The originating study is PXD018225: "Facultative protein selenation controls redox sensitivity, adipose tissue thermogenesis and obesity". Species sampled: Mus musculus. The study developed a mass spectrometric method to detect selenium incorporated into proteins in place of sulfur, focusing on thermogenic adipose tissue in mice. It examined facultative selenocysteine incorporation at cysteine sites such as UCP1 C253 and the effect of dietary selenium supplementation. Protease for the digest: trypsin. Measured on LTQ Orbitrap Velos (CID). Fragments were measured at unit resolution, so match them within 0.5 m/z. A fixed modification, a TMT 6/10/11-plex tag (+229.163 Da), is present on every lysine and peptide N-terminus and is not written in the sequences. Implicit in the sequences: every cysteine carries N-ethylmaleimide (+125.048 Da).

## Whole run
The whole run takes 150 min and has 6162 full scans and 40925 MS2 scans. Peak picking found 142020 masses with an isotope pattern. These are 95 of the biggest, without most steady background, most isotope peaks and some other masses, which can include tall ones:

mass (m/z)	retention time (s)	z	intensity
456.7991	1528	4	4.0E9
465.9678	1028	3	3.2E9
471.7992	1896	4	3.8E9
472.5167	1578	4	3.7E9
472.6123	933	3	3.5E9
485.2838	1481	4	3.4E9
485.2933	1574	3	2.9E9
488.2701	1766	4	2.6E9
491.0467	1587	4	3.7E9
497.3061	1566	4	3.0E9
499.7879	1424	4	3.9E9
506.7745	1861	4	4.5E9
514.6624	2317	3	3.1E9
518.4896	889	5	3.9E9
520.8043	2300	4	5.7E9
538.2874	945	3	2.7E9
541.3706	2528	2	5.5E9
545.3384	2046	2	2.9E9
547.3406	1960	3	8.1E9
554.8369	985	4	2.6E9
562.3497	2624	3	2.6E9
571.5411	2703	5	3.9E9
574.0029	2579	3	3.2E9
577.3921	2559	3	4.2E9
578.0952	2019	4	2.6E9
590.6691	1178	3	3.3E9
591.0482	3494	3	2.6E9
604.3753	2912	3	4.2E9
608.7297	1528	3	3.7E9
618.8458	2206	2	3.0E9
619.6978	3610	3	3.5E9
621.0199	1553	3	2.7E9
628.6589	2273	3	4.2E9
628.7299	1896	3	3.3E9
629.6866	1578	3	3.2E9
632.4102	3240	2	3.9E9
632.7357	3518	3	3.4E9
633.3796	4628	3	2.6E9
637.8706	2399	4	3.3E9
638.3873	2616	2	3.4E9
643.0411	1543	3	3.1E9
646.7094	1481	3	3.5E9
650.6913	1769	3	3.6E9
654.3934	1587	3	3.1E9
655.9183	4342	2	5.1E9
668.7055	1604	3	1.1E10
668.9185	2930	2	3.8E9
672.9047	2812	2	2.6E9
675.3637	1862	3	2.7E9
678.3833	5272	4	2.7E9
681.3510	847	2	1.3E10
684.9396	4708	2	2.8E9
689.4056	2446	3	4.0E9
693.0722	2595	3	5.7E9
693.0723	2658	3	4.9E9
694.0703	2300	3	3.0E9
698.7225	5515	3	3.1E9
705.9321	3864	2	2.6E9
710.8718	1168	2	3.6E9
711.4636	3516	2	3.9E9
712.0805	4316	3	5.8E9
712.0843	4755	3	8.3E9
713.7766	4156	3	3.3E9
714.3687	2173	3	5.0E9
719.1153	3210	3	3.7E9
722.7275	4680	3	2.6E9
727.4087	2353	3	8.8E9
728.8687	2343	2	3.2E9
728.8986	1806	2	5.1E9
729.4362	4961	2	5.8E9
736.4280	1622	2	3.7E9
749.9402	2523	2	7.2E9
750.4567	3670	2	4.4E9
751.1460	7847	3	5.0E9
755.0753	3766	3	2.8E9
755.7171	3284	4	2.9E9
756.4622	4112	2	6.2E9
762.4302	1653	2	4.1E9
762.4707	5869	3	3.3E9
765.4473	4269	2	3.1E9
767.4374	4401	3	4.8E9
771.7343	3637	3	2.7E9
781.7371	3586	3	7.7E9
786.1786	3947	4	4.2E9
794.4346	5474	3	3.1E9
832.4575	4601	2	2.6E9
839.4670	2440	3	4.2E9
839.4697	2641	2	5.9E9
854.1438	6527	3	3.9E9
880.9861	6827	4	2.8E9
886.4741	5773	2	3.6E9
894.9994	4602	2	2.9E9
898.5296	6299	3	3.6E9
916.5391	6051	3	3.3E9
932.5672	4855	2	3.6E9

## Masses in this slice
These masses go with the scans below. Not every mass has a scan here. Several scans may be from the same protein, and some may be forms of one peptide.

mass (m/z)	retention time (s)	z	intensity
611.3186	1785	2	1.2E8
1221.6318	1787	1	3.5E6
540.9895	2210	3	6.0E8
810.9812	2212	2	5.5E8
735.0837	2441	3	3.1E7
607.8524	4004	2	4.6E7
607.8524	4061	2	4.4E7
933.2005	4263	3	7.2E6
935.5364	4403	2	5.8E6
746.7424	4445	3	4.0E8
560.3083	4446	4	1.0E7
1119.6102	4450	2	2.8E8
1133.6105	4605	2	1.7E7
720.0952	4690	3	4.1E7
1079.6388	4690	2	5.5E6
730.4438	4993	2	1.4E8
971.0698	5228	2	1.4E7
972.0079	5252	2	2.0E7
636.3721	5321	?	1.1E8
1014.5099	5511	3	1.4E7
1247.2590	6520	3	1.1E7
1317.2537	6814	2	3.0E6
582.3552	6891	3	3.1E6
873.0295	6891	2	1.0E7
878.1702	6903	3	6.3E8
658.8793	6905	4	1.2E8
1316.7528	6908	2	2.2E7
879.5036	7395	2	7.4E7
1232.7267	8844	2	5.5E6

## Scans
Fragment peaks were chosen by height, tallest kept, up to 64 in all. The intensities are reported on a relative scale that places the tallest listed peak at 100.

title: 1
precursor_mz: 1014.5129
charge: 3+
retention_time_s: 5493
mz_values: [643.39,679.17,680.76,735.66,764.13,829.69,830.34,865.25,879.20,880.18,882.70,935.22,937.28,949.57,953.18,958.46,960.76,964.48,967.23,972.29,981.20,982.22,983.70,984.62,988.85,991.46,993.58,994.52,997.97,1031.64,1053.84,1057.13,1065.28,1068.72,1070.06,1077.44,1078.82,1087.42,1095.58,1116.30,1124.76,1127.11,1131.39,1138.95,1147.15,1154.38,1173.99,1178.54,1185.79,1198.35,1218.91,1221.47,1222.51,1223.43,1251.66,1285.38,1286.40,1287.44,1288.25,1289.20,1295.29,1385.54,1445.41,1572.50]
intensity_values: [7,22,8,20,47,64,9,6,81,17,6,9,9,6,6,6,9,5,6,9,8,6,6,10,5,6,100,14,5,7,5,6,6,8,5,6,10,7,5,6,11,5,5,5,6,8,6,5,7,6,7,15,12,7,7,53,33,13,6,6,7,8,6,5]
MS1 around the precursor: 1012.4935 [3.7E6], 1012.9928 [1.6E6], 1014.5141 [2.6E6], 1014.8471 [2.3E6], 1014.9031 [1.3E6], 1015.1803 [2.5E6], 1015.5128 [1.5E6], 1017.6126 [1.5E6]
Call: EEIKPVMALGMVPM[+15.9949]CSYQMER
Est. probability: 0.65
Also possible: EEIKPVMALGMVPMCSYQM[+15.9949]ER (0.30)
These differ only in where the modification sits.
Protein: Carnitine O-palmitoyltransferase 1, muscle isoform (Cpt1b, Q924X2)
Annotation for the first candidate: 1572.50 = y12; 993.58 = y16^2; 1221.47 = y18^2; 958.46 = b4; 1154.38 = b6; 679.17 = b8^2; 735.66 = b9^2; 764.13 = b10^2; 829.69 = b11^2; 935.22 = y15-18^2; 984.62 = y16-18^2; 879.20 = b12^2 or y14^2; 1285.38 = y9 or b7

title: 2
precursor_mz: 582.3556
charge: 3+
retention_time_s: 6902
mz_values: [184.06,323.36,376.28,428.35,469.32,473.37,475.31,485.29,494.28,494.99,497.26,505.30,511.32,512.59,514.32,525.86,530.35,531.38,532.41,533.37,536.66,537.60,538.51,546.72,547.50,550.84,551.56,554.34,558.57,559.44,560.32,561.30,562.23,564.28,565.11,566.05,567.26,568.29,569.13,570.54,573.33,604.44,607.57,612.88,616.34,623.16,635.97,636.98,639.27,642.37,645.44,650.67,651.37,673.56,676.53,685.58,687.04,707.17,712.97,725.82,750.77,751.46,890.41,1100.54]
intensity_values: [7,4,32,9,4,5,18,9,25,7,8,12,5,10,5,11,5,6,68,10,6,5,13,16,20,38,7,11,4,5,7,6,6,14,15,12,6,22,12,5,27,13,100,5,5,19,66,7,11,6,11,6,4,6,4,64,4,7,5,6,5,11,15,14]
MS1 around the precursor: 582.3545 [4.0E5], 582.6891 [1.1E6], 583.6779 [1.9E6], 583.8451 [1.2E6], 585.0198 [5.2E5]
Call: ATFCLPILGVK
Est. probability: 0.99
Protein: Ribosome biogenesis protein NSA2 homolog (Nsa2, Q9CR47)
Annotation: 376.28 = y1; 475.31 = y2; 532.41 = y3; 645.44 = y4; 323.36 = y4^2; 428.35 = y6^2; 890.41 = b5; 494.28 = b6^2; 1100.54 = b7; 550.84 = b7^2; 607.57 = b8^2; 635.97 = b9^2; 685.58 = b10^2; 514.32 = y3-18; 531.38 = b3-18; 676.53 = b10-18^2; 485.29 = y7^2 or b6-18^2; 533.37 = y3 isotope

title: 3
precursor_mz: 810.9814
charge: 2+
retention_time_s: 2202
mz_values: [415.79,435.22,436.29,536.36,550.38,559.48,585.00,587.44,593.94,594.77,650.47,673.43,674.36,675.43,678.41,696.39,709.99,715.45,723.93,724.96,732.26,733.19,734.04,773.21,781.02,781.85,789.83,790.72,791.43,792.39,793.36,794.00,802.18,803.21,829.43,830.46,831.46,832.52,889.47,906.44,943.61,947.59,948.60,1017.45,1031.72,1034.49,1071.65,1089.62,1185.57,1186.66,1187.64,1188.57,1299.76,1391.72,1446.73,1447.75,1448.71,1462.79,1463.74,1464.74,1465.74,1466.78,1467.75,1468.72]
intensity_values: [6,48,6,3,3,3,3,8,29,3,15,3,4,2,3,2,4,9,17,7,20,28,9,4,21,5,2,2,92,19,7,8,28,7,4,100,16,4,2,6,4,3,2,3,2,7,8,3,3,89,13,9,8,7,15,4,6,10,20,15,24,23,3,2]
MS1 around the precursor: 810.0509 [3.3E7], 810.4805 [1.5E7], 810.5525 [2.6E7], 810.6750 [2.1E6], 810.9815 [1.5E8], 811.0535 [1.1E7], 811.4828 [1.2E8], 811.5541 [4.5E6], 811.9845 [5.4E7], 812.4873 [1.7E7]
Call: KQDLQDLFR
Est. probability: 0.99
Protein: Carnitine O-palmitoyltransferase 1, muscle isoform (Cpt1b, Q924X2)
Annotation: 435.22 = y3; 550.38 = y4; 678.41 = y5; 791.43 = y6; 906.44 = y7; 1034.49 = y8; 587.44 = b1; 715.45 = b2; 830.46 = b3; 943.61 = b4; 1071.65 = b5; 1186.66 = b6; 593.94 = b6^2; 1299.76 = b7; 650.47 = b7^2; 1446.73 = b8; 723.93 = b8^2; 889.47 = y7-17; 1017.45 = y8-17; 559.48 = a1; 802.18 = precursor-18^2; 436.29 = y3 isotope; 792.39 = y6 isotope; 831.46 = b3 isotope; 1187.64 = b6 isotope; 1447.75 = b8 isotope

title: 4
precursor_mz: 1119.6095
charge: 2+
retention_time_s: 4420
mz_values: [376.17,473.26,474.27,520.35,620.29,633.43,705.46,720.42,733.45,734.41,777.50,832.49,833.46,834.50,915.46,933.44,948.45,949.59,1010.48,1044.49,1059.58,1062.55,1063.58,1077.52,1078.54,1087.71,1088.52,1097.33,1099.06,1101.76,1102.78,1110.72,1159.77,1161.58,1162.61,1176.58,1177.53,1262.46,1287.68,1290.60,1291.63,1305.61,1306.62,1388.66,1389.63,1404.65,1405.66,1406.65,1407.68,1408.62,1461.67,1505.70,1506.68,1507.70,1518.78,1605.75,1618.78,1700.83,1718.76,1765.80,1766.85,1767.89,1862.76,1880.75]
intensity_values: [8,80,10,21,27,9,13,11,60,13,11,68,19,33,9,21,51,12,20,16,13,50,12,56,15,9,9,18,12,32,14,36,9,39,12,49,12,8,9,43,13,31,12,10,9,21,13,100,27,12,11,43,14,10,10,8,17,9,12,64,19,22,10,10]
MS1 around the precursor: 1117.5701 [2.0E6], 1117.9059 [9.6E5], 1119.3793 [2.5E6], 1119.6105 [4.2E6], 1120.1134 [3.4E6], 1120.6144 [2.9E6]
Call: GADFLVTEVENGGSLGSK
Est. probability: 0.99
Protein: Pyruvate kinase PKM (Pkm, P52480)
Annotation: 376.17 = y1; 520.35 = y3; 633.43 = y4; 720.42 = y5; 777.50 = y6; 834.50 = y7; 948.45 = y8; 1077.52 = y9; 1176.58 = y10; 1305.61 = y11; 1406.65 = y12; 1505.70 = y13; 1618.78 = y14; 1765.80 = y15; 473.26 = b3; 620.29 = b4; 733.45 = b5; 832.49 = b6; 933.44 = b7; 1062.55 = b8; 1161.58 = b9; 1290.60 = b10; 1404.65 = b11; 1461.67 = b12; 1518.78 = b13; 1605.75 = b14; 1718.76 = b15; 1862.76 = b17; 1059.58 = y9-18; 1287.68 = y11-18; 1388.66 = y12-18; 915.46 = b7-18; 1044.49 = b8-18; 1700.83 = b15-18; 705.46 = a5; 1110.72 = precursor-18^2; 474.27 = b3 isotope; 734.41 = b5 isotope; 833.46 = b6 isotope; 949.59 = y8 isotope; 1063.58 = b8 isotope; 1078.54 = y9 isotope; 1162.61 = b9 isotope; 1177.53 = y10 isotope; 1291.63 = b10 isotope; 1306.62 = y11 isotope; 1405.66 = b11 isotope; 1407.68 = y12 isotope; 1506.68 = y13 isotope; 1766.85 = y15 isotope

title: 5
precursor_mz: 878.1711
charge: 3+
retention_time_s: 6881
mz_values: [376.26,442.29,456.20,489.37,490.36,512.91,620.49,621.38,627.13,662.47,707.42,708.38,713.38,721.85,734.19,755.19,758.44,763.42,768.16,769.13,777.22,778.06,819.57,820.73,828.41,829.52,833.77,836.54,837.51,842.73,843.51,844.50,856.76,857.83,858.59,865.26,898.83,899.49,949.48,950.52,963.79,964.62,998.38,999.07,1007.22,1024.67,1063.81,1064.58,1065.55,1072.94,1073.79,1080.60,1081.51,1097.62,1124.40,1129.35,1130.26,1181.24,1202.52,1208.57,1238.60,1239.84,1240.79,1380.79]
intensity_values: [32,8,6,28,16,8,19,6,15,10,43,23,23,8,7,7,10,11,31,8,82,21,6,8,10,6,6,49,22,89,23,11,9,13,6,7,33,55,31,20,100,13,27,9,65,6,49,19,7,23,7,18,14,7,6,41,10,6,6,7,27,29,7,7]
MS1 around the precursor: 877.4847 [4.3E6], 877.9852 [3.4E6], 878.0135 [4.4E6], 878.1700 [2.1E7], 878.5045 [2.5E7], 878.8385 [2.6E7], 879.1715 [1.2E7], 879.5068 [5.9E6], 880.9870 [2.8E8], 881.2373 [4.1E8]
Call: AGKPVICATQMLESMIK
Est. probability: 0.99
Protein: Pyruvate kinase PKM (Pkm, P52480)
Annotation: 376.26 = y1; 489.37 = y2; 620.49 = y3; 707.42 = y4; 836.54 = y5; 949.48 = y6; 1080.60 = y7; 1208.57 = y8; 1380.79 = y10; 456.20 = b5^2; 1024.67 = b6; 512.91 = b6^2; 627.13 = b7^2; 662.47 = b8^2; 713.38 = b9^2; 777.22 = b10^2; 842.73 = b11^2; 899.49 = b12^2; 963.79 = b13^2; 1007.22 = b14^2; 1072.94 = b15^2; 1129.35 = b16^2; 768.16 = b10-18^2; 621.38 = y3 isotope; 708.38 = y4 isotope; 837.51 = y5 isotope; 950.52 = y6 isotope; 1081.51 = y7 isotope

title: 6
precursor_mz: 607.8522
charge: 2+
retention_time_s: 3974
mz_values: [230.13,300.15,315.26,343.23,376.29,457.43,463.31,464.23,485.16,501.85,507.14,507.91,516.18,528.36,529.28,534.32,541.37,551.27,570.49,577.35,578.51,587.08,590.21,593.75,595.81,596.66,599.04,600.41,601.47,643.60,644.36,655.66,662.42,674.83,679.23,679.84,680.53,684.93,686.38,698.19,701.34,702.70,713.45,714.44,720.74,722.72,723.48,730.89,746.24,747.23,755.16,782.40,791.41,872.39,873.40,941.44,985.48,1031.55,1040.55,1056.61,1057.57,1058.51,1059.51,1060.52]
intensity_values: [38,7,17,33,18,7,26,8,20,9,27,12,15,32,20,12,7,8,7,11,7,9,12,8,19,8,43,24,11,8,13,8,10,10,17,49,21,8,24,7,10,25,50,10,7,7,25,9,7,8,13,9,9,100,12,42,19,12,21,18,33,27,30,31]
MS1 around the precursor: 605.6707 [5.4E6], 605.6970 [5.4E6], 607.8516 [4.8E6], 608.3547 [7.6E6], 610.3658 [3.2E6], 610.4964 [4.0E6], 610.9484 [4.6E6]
Call: IWAICVR
Est. probability: 0.98
Protein: Carnitine O-palmitoyltransferase 1, muscle isoform (Cpt1b, Q924X2)
Annotation: 686.38 = y5; 872.39 = y6; 343.23 = b1; 529.28 = b2; 600.41 = b3; 713.45 = b4; 941.44 = b5; 1040.55 = b6; 485.16 = y3-17; 315.26 = a1; 599.04 = precursor-18^2; 601.47 = b3 isotope; 714.44 = b4 isotope; 873.40 = y6 isotope

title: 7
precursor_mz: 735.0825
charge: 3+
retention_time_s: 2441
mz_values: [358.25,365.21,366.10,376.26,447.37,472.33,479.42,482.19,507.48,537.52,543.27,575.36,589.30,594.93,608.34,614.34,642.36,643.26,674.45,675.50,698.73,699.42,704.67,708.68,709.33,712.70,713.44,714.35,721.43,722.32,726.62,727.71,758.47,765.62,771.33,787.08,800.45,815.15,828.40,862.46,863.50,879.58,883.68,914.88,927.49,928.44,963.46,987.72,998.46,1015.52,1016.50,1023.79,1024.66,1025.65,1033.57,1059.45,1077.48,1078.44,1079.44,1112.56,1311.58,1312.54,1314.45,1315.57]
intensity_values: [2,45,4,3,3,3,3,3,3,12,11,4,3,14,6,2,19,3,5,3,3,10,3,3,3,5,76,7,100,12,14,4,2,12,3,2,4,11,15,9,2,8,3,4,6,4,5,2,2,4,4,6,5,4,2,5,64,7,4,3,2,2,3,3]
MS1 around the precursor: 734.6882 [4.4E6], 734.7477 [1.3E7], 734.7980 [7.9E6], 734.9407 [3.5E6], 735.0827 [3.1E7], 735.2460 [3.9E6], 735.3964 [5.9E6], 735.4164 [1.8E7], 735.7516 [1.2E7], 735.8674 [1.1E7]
Call: EKEIDDCLVQAK
Est. probability: 0.90
Protein: Receptor expression-enhancing protein 1 (Reep1, Q8BGH4)
Annotation: 376.26 = y1; 447.37 = y2; 575.36 = y3; 674.45 = y4; 1015.52 = y6; 537.52 = b5^2; 594.93 = b6^2; 765.62 = b8^2; 815.15 = b9^2; 358.25 = y1-18; 699.42 = b2-17; 828.40 = b3-17; 675.50 = y4 isotope

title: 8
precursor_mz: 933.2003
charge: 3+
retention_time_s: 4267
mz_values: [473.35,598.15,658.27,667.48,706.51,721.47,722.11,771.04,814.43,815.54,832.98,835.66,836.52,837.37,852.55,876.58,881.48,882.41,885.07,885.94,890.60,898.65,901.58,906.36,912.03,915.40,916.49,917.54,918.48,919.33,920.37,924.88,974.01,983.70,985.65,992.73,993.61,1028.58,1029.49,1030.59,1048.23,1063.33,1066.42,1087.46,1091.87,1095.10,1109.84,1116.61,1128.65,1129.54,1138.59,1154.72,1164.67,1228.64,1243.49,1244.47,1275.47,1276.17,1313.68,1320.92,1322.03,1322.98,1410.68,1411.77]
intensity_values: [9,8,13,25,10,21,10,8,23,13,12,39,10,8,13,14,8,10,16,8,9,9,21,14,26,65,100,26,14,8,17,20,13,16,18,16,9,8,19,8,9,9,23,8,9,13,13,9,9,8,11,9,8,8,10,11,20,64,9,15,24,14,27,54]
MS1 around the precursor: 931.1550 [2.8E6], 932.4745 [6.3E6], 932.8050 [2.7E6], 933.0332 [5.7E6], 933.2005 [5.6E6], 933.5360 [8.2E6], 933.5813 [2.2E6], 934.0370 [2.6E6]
Call: KLGGDVSPTQIDVSQFGSFK
Est. probability: 0.99
Protein: Microtubule-associated protein 1B (Map1b, P14873)
Annotation: 667.48 = y4; 1029.49 = y7; 1128.65 = y8; 1243.49 = y9; 1028.58 = b6; 1313.68 = b9; 721.47 = b10^2; 835.66 = b12^2; 885.07 = b13^2; 1066.42 = b16^2; 1087.46 = a7; 814.43 = y5 or b4; 983.70 = b15-18^2 or y16-18^2; 992.73 = b15^2 or y16^2; 1030.59 = y7 isotope

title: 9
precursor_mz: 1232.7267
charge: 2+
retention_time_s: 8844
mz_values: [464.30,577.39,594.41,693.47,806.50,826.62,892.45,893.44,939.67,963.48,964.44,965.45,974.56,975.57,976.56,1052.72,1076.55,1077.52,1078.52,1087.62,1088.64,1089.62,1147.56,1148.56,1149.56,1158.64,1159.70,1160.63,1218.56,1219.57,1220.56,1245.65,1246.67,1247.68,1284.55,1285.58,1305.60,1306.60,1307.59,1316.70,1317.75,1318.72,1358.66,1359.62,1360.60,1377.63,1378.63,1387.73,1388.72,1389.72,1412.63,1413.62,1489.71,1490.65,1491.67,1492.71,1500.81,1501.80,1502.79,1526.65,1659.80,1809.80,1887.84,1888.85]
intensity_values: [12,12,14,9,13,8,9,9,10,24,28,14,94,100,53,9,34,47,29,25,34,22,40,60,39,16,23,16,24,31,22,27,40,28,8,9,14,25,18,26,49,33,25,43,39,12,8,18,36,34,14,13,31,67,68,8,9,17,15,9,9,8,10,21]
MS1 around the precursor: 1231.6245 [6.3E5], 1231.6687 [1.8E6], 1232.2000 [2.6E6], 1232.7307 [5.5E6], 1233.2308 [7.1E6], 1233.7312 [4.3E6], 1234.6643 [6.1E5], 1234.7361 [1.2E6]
Call: SILLGLLLGAGQSPQPDSSLIR
Est. probability: 0.60
Also possible: something unlisted (0.40)
Protein: Protoporphyrinogen oxidase (Ppox, P51175), if the peptide is right
Annotation: 1284.55 = y12; 1412.63 = y14; 826.62 = b6; 939.67 = b7; 1052.72 = b8; 1413.62 = y14 isotope

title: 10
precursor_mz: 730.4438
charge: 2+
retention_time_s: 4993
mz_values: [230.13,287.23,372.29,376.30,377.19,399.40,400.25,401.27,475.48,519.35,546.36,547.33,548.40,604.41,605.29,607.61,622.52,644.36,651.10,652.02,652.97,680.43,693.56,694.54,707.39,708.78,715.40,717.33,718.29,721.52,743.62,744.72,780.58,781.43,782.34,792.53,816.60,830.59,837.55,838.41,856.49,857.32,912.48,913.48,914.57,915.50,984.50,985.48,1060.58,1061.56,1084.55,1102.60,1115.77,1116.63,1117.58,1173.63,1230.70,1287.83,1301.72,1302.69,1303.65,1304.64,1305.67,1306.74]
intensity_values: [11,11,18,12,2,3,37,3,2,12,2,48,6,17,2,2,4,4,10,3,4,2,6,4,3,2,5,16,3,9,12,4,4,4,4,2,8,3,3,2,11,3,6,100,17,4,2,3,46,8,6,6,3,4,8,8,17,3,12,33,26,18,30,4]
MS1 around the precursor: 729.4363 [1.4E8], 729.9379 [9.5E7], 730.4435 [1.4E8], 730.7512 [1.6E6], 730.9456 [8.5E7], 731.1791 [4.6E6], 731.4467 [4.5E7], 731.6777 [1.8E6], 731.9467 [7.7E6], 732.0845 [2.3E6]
Call: GIFPVLCK
Est. probability: 0.99
Protein: Pyruvate kinase PKM (Pkm, P52480)
Annotation: 376.30 = y1; 604.41 = y2; 717.33 = y3; 816.60 = y4; 913.48 = y5; 1060.58 = y6; 1173.63 = y7; 287.23 = b1; 400.25 = b2; 547.33 = b3; 644.36 = b4; 743.62 = b5; 856.49 = b6; 1084.55 = b7; 372.29 = a2; 519.35 = a3; 715.40 = a5; 721.52 = precursor-18^2; 377.19 = y1 isotope; 401.27 = b2 isotope; 548.40 = b3 isotope; 605.29 = y2 isotope; 718.29 = y3 isotope; 744.72 = b5 isotope; 857.32 = b6 isotope; 914.57 = y5 isotope; 1061.56 = y6 isotope

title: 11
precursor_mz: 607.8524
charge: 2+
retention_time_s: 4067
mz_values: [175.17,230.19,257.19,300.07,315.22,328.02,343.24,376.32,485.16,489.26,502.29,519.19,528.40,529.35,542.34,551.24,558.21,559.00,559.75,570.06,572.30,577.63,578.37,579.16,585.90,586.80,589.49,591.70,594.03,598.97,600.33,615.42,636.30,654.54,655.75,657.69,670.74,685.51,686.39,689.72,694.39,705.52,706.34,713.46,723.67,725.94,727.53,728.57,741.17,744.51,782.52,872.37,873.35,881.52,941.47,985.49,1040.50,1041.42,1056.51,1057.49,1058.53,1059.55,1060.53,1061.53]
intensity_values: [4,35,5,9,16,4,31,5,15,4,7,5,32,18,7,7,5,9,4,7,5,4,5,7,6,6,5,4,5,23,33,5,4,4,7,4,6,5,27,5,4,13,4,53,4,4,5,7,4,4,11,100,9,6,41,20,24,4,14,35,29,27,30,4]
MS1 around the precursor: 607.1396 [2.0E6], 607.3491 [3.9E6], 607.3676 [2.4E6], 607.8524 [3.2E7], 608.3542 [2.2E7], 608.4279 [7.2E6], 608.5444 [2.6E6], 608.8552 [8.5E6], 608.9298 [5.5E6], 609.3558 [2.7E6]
The same precursor as scan 6, but 2 min later. The peaks in common include scan 6's b1, b2, b3, b4, b5, b6, y5 and y6.
Call: IWAICVR
Est. probability: 0.99
Protein: Carnitine O-palmitoyltransferase 1, muscle isoform (Cpt1b, Q924X2)
Annotation: 175.17 = y1; 502.29 = y3; 615.42 = y4; 686.39 = y5; 872.37 = y6; 343.24 = b1; 529.35 = b2; 600.33 = b3; 713.46 = b4; 941.47 = b5; 1040.50 = b6; 257.19 = y2-17; 485.16 = y3-17; 315.22 = a1; 572.30 = a3; 598.97 = precursor-18^2; 873.35 = y6 isotope; 1041.42 = b6 isotope

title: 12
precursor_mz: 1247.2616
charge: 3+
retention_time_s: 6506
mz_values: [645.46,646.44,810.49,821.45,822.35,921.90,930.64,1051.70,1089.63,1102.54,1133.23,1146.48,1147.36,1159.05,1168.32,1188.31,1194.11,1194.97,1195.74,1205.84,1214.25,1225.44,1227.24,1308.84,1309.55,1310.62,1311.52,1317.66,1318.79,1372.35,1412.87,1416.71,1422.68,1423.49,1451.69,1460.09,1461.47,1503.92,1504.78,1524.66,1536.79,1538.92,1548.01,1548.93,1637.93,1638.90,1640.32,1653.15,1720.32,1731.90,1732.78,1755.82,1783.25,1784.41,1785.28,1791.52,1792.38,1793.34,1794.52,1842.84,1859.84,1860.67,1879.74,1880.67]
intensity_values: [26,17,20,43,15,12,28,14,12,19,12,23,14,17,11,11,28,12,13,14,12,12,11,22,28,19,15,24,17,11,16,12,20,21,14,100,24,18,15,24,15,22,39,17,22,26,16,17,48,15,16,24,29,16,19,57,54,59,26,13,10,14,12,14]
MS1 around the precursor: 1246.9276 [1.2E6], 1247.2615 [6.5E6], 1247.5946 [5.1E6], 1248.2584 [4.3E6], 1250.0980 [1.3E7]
Call: AYCEPCYINTLEQCSVCSKPIMER with an M+1 precursor
Est. probability: 0.95
Protein: Lipoma-preferred partner homolog (Lpp, Q8BFW7)
Annotation: 645.46 = y5; 1089.63 = y7; 1317.66 = y8; 1416.71 = y9; 1503.92 = y10; 1731.90 = y11; 1859.84 = y12; 930.64 = y12^2; 1051.70 = y14^2; 1159.05 = y16^2; 1460.09 = y20^2; 821.45 = b4; 1146.48 = b6; 1309.55 = b7; 1422.68 = b8; 1536.79 = b9; 1548.01 = b19^2; 1653.15 = b21^2; 1538.92 = b19-18^2; 822.35 = b4 isotope; 1147.36 = b6 isotope; 1310.62 = b7 isotope; 1318.79 = y8 isotope; 1423.49 = b8 isotope; 1504.78 = y10 isotope; 1732.78 = y11 isotope; 1860.67 = y12 isotope

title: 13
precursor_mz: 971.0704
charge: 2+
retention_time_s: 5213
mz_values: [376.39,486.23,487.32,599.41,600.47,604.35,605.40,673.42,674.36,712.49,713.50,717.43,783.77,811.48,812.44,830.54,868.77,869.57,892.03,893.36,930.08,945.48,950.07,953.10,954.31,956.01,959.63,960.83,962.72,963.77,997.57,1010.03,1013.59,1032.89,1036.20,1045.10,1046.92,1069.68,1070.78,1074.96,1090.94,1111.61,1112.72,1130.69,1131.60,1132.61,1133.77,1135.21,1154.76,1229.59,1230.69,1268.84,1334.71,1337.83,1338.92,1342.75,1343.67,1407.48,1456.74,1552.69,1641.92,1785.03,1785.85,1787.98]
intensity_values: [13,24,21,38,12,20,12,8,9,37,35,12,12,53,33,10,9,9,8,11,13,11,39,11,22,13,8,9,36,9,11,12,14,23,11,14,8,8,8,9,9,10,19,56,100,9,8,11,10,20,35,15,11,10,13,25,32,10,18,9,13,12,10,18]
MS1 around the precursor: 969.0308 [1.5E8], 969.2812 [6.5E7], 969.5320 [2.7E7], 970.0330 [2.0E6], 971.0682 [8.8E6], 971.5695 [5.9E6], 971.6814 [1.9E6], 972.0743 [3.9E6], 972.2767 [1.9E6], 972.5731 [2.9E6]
Call: AANILVGENLICK
Est. probability: 0.99
Protein: Tyrosine-protein kinase Yes (Yes1, Q04736)
Annotation: 376.39 = y1; 604.35 = y2; 717.43 = y3; 830.54 = y4; 1130.69 = y7; 1229.59 = y8; 1342.75 = y9; 486.23 = b3; 599.41 = b4; 712.49 = b5; 811.48 = b6; 997.57 = b8; 1111.61 = b9; 1337.83 = b11; 600.47 = b4 isotope; 812.44 = b6 isotope

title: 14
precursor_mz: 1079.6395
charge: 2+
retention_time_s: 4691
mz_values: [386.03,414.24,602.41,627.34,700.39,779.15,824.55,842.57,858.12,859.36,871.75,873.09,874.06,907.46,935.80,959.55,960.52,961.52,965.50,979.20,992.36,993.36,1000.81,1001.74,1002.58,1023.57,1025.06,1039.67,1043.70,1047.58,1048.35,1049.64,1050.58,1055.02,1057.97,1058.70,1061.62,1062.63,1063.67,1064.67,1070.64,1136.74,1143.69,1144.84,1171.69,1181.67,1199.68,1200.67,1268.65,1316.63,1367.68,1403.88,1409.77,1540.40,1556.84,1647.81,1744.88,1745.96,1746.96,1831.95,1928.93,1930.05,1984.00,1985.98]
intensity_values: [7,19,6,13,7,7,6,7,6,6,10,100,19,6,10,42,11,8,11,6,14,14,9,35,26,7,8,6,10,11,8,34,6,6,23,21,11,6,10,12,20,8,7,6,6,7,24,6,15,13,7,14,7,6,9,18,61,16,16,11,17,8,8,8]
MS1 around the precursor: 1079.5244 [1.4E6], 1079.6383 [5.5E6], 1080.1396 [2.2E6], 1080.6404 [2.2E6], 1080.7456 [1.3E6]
Call: PSPPFSKPLFWAGLR
Est. probability: 0.99
Protein: Protoporphyrinogen oxidase (Ppox, P51175)
Annotation: 602.41 = y5; 959.55 = y8; 1316.63 = y9; 1403.88 = y10; 1647.81 = y12; 1744.88 = y13; 873.09 = y13^2; 1831.95 = y14; 414.24 = b2; 842.57 = b6; 1199.68 = b7; 1409.77 = b9; 1556.84 = b10; 779.15 = b10^2; 1984.00 = b14; 1181.67 = b7-18; 386.03 = a2; 1171.69 = a7; 1268.65 = a8; 1070.64 = precursor-18^2; 960.52 = y8 isotope; 1200.67 = b7 isotope; 1745.96 = y13 isotope

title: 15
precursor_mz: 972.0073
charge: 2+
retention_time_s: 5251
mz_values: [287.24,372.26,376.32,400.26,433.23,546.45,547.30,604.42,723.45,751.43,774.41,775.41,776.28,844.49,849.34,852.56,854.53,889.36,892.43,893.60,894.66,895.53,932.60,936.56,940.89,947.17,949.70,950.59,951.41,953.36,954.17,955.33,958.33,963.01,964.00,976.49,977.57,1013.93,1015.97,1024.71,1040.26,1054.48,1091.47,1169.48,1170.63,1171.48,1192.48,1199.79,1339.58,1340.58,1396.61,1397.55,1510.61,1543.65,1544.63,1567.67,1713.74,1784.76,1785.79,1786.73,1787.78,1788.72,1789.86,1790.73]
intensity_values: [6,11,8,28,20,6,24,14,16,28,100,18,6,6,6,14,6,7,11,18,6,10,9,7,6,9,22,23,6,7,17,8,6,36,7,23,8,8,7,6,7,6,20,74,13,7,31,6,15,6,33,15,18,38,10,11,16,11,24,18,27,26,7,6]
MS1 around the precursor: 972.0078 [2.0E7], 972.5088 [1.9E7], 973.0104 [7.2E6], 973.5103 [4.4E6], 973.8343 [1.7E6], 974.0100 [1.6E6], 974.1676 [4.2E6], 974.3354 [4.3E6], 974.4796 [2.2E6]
Call: GIFGFTDSDCIGK
Est. probability: 0.99
Protein: Tryptophan--tRNA ligase, cytoplasmic (Wars1, P32921)
Annotation: 376.32 = y1; 433.23 = y2; 774.41 = y4; 889.36 = y5; 976.49 = y6; 1091.47 = y7; 1192.48 = y8; 1339.58 = y9; 1396.61 = y10; 1543.65 = y11; 287.24 = b1; 400.26 = b2; 547.30 = b3; 604.42 = b4; 751.43 = b5; 852.56 = b6; 1054.48 = b8; 1169.48 = b9; 1510.61 = b11; 1567.67 = b12; 958.33 = y6-18; 372.26 = a2; 723.45 = a5; 963.01 = precursor-18^2; 775.41 = y4 isotope; 977.57 = y6 isotope; 1170.63 = b9 isotope; 1340.58 = y9 isotope; 1544.63 = y11 isotope

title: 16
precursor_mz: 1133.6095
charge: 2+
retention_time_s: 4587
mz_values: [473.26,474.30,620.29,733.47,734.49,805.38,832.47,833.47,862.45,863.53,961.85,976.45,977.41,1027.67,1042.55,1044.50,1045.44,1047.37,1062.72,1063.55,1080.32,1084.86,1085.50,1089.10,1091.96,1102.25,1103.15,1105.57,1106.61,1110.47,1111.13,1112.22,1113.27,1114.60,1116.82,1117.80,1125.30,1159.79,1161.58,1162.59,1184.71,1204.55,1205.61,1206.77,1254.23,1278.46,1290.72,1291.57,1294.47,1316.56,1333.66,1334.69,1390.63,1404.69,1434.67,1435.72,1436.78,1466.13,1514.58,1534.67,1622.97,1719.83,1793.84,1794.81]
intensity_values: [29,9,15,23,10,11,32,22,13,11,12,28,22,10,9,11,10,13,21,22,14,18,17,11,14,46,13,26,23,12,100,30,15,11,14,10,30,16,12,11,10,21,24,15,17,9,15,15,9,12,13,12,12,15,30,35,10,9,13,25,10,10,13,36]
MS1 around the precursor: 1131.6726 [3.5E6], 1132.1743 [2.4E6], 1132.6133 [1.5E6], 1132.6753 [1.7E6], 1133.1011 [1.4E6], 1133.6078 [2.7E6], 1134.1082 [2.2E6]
Call: GADFLVTEVENGGSLGS[+27.9949]K
Est. probability: 0.50
Also possible: GADFLVTEVENGGS[+27.9949]LGSK (0.40); something unlisted (0.10)
These differ only in where the modification sits.
Protein: Pyruvate kinase PKM (Pkm, P52480)
Annotation for the first candidate: 805.38 = y6; 862.45 = y7; 976.45 = y8; 1105.57 = y9; 1204.55 = y10; 1333.66 = y11; 1434.67 = y12; 1793.84 = y15; 473.26 = b3; 620.29 = b4; 733.47 = b5; 832.47 = b6; 1161.58 = b9; 1290.72 = b10; 1404.69 = b11; 1044.50 = b8-18; 734.49 = b5 isotope; 833.47 = b6 isotope; 977.41 = y8 isotope; 1045.44 = b8-18 isotope; 1106.61 = y9 isotope; 1291.57 = b10 isotope; 1334.69 = y11 isotope

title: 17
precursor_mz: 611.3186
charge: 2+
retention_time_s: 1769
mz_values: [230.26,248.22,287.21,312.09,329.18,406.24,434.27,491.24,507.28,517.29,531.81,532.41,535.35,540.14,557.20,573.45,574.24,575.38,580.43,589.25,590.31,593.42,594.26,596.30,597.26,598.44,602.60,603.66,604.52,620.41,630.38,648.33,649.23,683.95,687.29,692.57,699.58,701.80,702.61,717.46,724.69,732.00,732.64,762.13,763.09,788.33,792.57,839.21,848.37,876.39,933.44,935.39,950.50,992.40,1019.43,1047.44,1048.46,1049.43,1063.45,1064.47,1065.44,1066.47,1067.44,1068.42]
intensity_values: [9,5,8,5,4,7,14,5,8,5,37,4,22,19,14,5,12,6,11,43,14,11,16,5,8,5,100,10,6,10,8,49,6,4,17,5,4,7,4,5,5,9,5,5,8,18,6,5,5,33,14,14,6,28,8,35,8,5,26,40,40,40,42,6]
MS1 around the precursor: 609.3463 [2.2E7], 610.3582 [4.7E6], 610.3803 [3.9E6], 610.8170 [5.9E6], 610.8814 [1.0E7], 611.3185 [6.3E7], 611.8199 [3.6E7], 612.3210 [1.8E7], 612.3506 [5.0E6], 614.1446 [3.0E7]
Call: GFTICGNR
Est. probability: 0.99
Protein: NADH dehydrogenase [ubiquinone] 1 alpha subcomplex assembly factor 3 (Ndufaf3, Q9JKL4)
Annotation: 574.24 = y4; 687.29 = y5; 788.33 = y6; 935.39 = y7; 287.21 = b1; 434.27 = b2; 535.35 = b3; 648.33 = b4; 876.39 = b5; 933.44 = b6; 1047.44 = b7; 329.18 = y3-17; 557.20 = y4-17; 517.29 = b3-18; 630.38 = b4-18; 406.24 = a2; 507.28 = a3; 620.41 = a4; 602.60 = precursor-18^2; 649.23 = b4 isotope; 1048.46 = b7 isotope

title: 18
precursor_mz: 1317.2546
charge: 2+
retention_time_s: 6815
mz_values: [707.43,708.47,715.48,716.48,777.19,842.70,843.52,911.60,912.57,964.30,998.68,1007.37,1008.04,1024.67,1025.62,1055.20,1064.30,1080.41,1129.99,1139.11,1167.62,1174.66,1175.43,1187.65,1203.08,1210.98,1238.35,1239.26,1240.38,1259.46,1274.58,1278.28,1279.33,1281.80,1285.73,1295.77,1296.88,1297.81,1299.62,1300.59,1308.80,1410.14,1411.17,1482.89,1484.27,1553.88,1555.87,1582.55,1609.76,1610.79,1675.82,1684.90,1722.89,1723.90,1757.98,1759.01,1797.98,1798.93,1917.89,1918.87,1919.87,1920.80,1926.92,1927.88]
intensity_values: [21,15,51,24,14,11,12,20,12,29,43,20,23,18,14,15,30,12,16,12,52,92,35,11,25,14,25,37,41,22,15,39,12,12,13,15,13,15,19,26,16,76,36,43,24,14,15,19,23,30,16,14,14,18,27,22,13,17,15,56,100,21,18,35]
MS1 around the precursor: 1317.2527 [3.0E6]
Relative to scan 5, this peptide measures about 1.00 Da heavier. Shared peaks include scan 5's b6, y4 and y7.
Call: AGKPVICATQ[+0.9840]MLESMIK
Est. probability: 0.55
Also possible: something unlisted (0.45)
Protein: Pyruvate kinase PKM (Pkm, P52480), if the peptide is right
Annotation: 707.43 = y4; 1080.41 = y7; 1609.76 = y11; 1722.89 = y12; 1918.87 = y14; 1167.62 = y16^2; 715.48 = b3; 911.60 = b5; 1024.67 = b6; 1553.88 = b10; 1684.90 = b11; 1797.98 = b12; 1926.92 = b13; 716.48 = b3 isotope; 912.57 = b5 isotope; 1025.62 = b6 isotope; 1798.93 = b12 isotope

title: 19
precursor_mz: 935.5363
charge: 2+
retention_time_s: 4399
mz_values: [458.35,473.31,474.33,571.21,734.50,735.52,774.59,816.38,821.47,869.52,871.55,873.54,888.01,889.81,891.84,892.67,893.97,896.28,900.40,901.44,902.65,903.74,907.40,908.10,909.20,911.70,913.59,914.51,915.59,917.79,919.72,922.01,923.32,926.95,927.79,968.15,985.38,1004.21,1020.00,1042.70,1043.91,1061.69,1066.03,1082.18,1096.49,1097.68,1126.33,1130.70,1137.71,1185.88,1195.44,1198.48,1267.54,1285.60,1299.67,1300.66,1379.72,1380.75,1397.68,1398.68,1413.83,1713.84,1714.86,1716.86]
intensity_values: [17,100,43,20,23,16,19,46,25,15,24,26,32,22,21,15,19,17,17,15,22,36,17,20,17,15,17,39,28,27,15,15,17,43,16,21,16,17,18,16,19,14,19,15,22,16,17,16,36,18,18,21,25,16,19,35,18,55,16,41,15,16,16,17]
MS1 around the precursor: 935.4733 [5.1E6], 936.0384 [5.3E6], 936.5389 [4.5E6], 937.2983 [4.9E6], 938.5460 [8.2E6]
Call: PMLYSFQTSLPK
Est. probability: 0.99
Protein: Carnitine O-palmitoyltransferase 1, muscle isoform (Cpt1b, Q924X2)
Annotation: 473.31 = y2; 774.59 = y5; 902.65 = y6; 1299.67 = y9; 458.35 = b2; 571.21 = b3; 734.50 = b4; 821.47 = b5; 1096.49 = b7; 1397.68 = b10; 1267.54 = b9-17; 1379.72 = b10-18; 1380.75 = b10-17; 926.95 = precursor-18^2; 474.33 = y2 isotope; 1097.68 = b7 isotope

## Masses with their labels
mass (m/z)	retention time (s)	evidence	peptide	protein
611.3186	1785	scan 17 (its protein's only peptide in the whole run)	GFTICGNR	Ndufaf3 (rests on one peptide)
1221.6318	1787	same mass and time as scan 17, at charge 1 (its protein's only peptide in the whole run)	GFTICGNR	Ndufaf3 (rests on one peptide)
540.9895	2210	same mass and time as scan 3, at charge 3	KQDLQDLFR	Cpt1b
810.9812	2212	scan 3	KQDLQDLFR	Cpt1b
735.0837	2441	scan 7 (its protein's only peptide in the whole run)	EKEIDDCLVQAK	Reep1 (rests on one peptide)
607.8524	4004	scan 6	IWAICVR	Cpt1b
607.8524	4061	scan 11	IWAICVR	Cpt1b
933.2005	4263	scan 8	KLGGDVSPTQIDVSQFGSFK	Map1b
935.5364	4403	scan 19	PMLYSFQTSLPK	Cpt1b
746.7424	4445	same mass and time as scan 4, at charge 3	GADFLVTEVENGGSLGSK	Pkm
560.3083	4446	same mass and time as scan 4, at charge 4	GADFLVTEVENGGSLGSK	Pkm
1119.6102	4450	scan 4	GADFLVTEVENGGSLGSK	Pkm
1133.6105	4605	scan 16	GADFLVTEVENGGSLGS[+27.9949]K (site uncertain)	Pkm
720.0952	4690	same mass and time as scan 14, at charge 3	PSPPFSKPLFWAGLR	Ppox
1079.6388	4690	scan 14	PSPPFSKPLFWAGLR	Ppox
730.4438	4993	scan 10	GIFPVLCK	Pkm
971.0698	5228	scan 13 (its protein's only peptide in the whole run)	AANILVGENLICK	Yes1 (rests on one peptide)
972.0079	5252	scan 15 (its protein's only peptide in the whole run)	GIFGFTDSDCIGK	Wars1 (rests on one peptide)
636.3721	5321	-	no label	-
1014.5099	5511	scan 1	EEIKPVMALGMVPM[+15.9949]CSYQMER (site uncertain)	Cpt1b
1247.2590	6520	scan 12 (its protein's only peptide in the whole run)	AYCEPCYINTLEQCSVCSKPIMER with an M+1 precursor	Lpp (rests on one peptide)
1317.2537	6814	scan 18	AGKPVICATQ[+0.9840]MLESMIK (uncertain)	Pkm, if the peptide is right
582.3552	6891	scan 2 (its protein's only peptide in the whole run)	ATFCLPILGVK	Nsa2 (rests on one peptide)
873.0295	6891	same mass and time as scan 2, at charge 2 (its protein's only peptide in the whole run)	ATFCLPILGVK	Nsa2 (rests on one peptide)
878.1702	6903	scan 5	AGKPVICATQMLESMIK	Pkm
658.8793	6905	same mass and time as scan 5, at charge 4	AGKPVICATQMLESMIK	Pkm
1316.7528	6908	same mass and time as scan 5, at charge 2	AGKPVICATQMLESMIK	Pkm
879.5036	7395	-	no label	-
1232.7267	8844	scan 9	SILLGLLLGAGQSPQPDSSLIR (uncertain)	Ppox, if the peptide is right

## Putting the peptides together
- Scans 1, 3, 6, 11 and 19: 4 peptides of Carnitine O-palmitoyltransferase 1, muscle isoform (Cpt1b, Q924X2). These scans cover residues 151-157, 164-175, 291-311 and 626-634 of its 772 residues.
- Scans 4, 5, 10 and 16: 3 peptides of Pyruvate kinase PKM (Pkm, P52480). These scans cover residues 189-206, 320-336 and 468-475 of its 531 residues. Scan 18 may belong here too.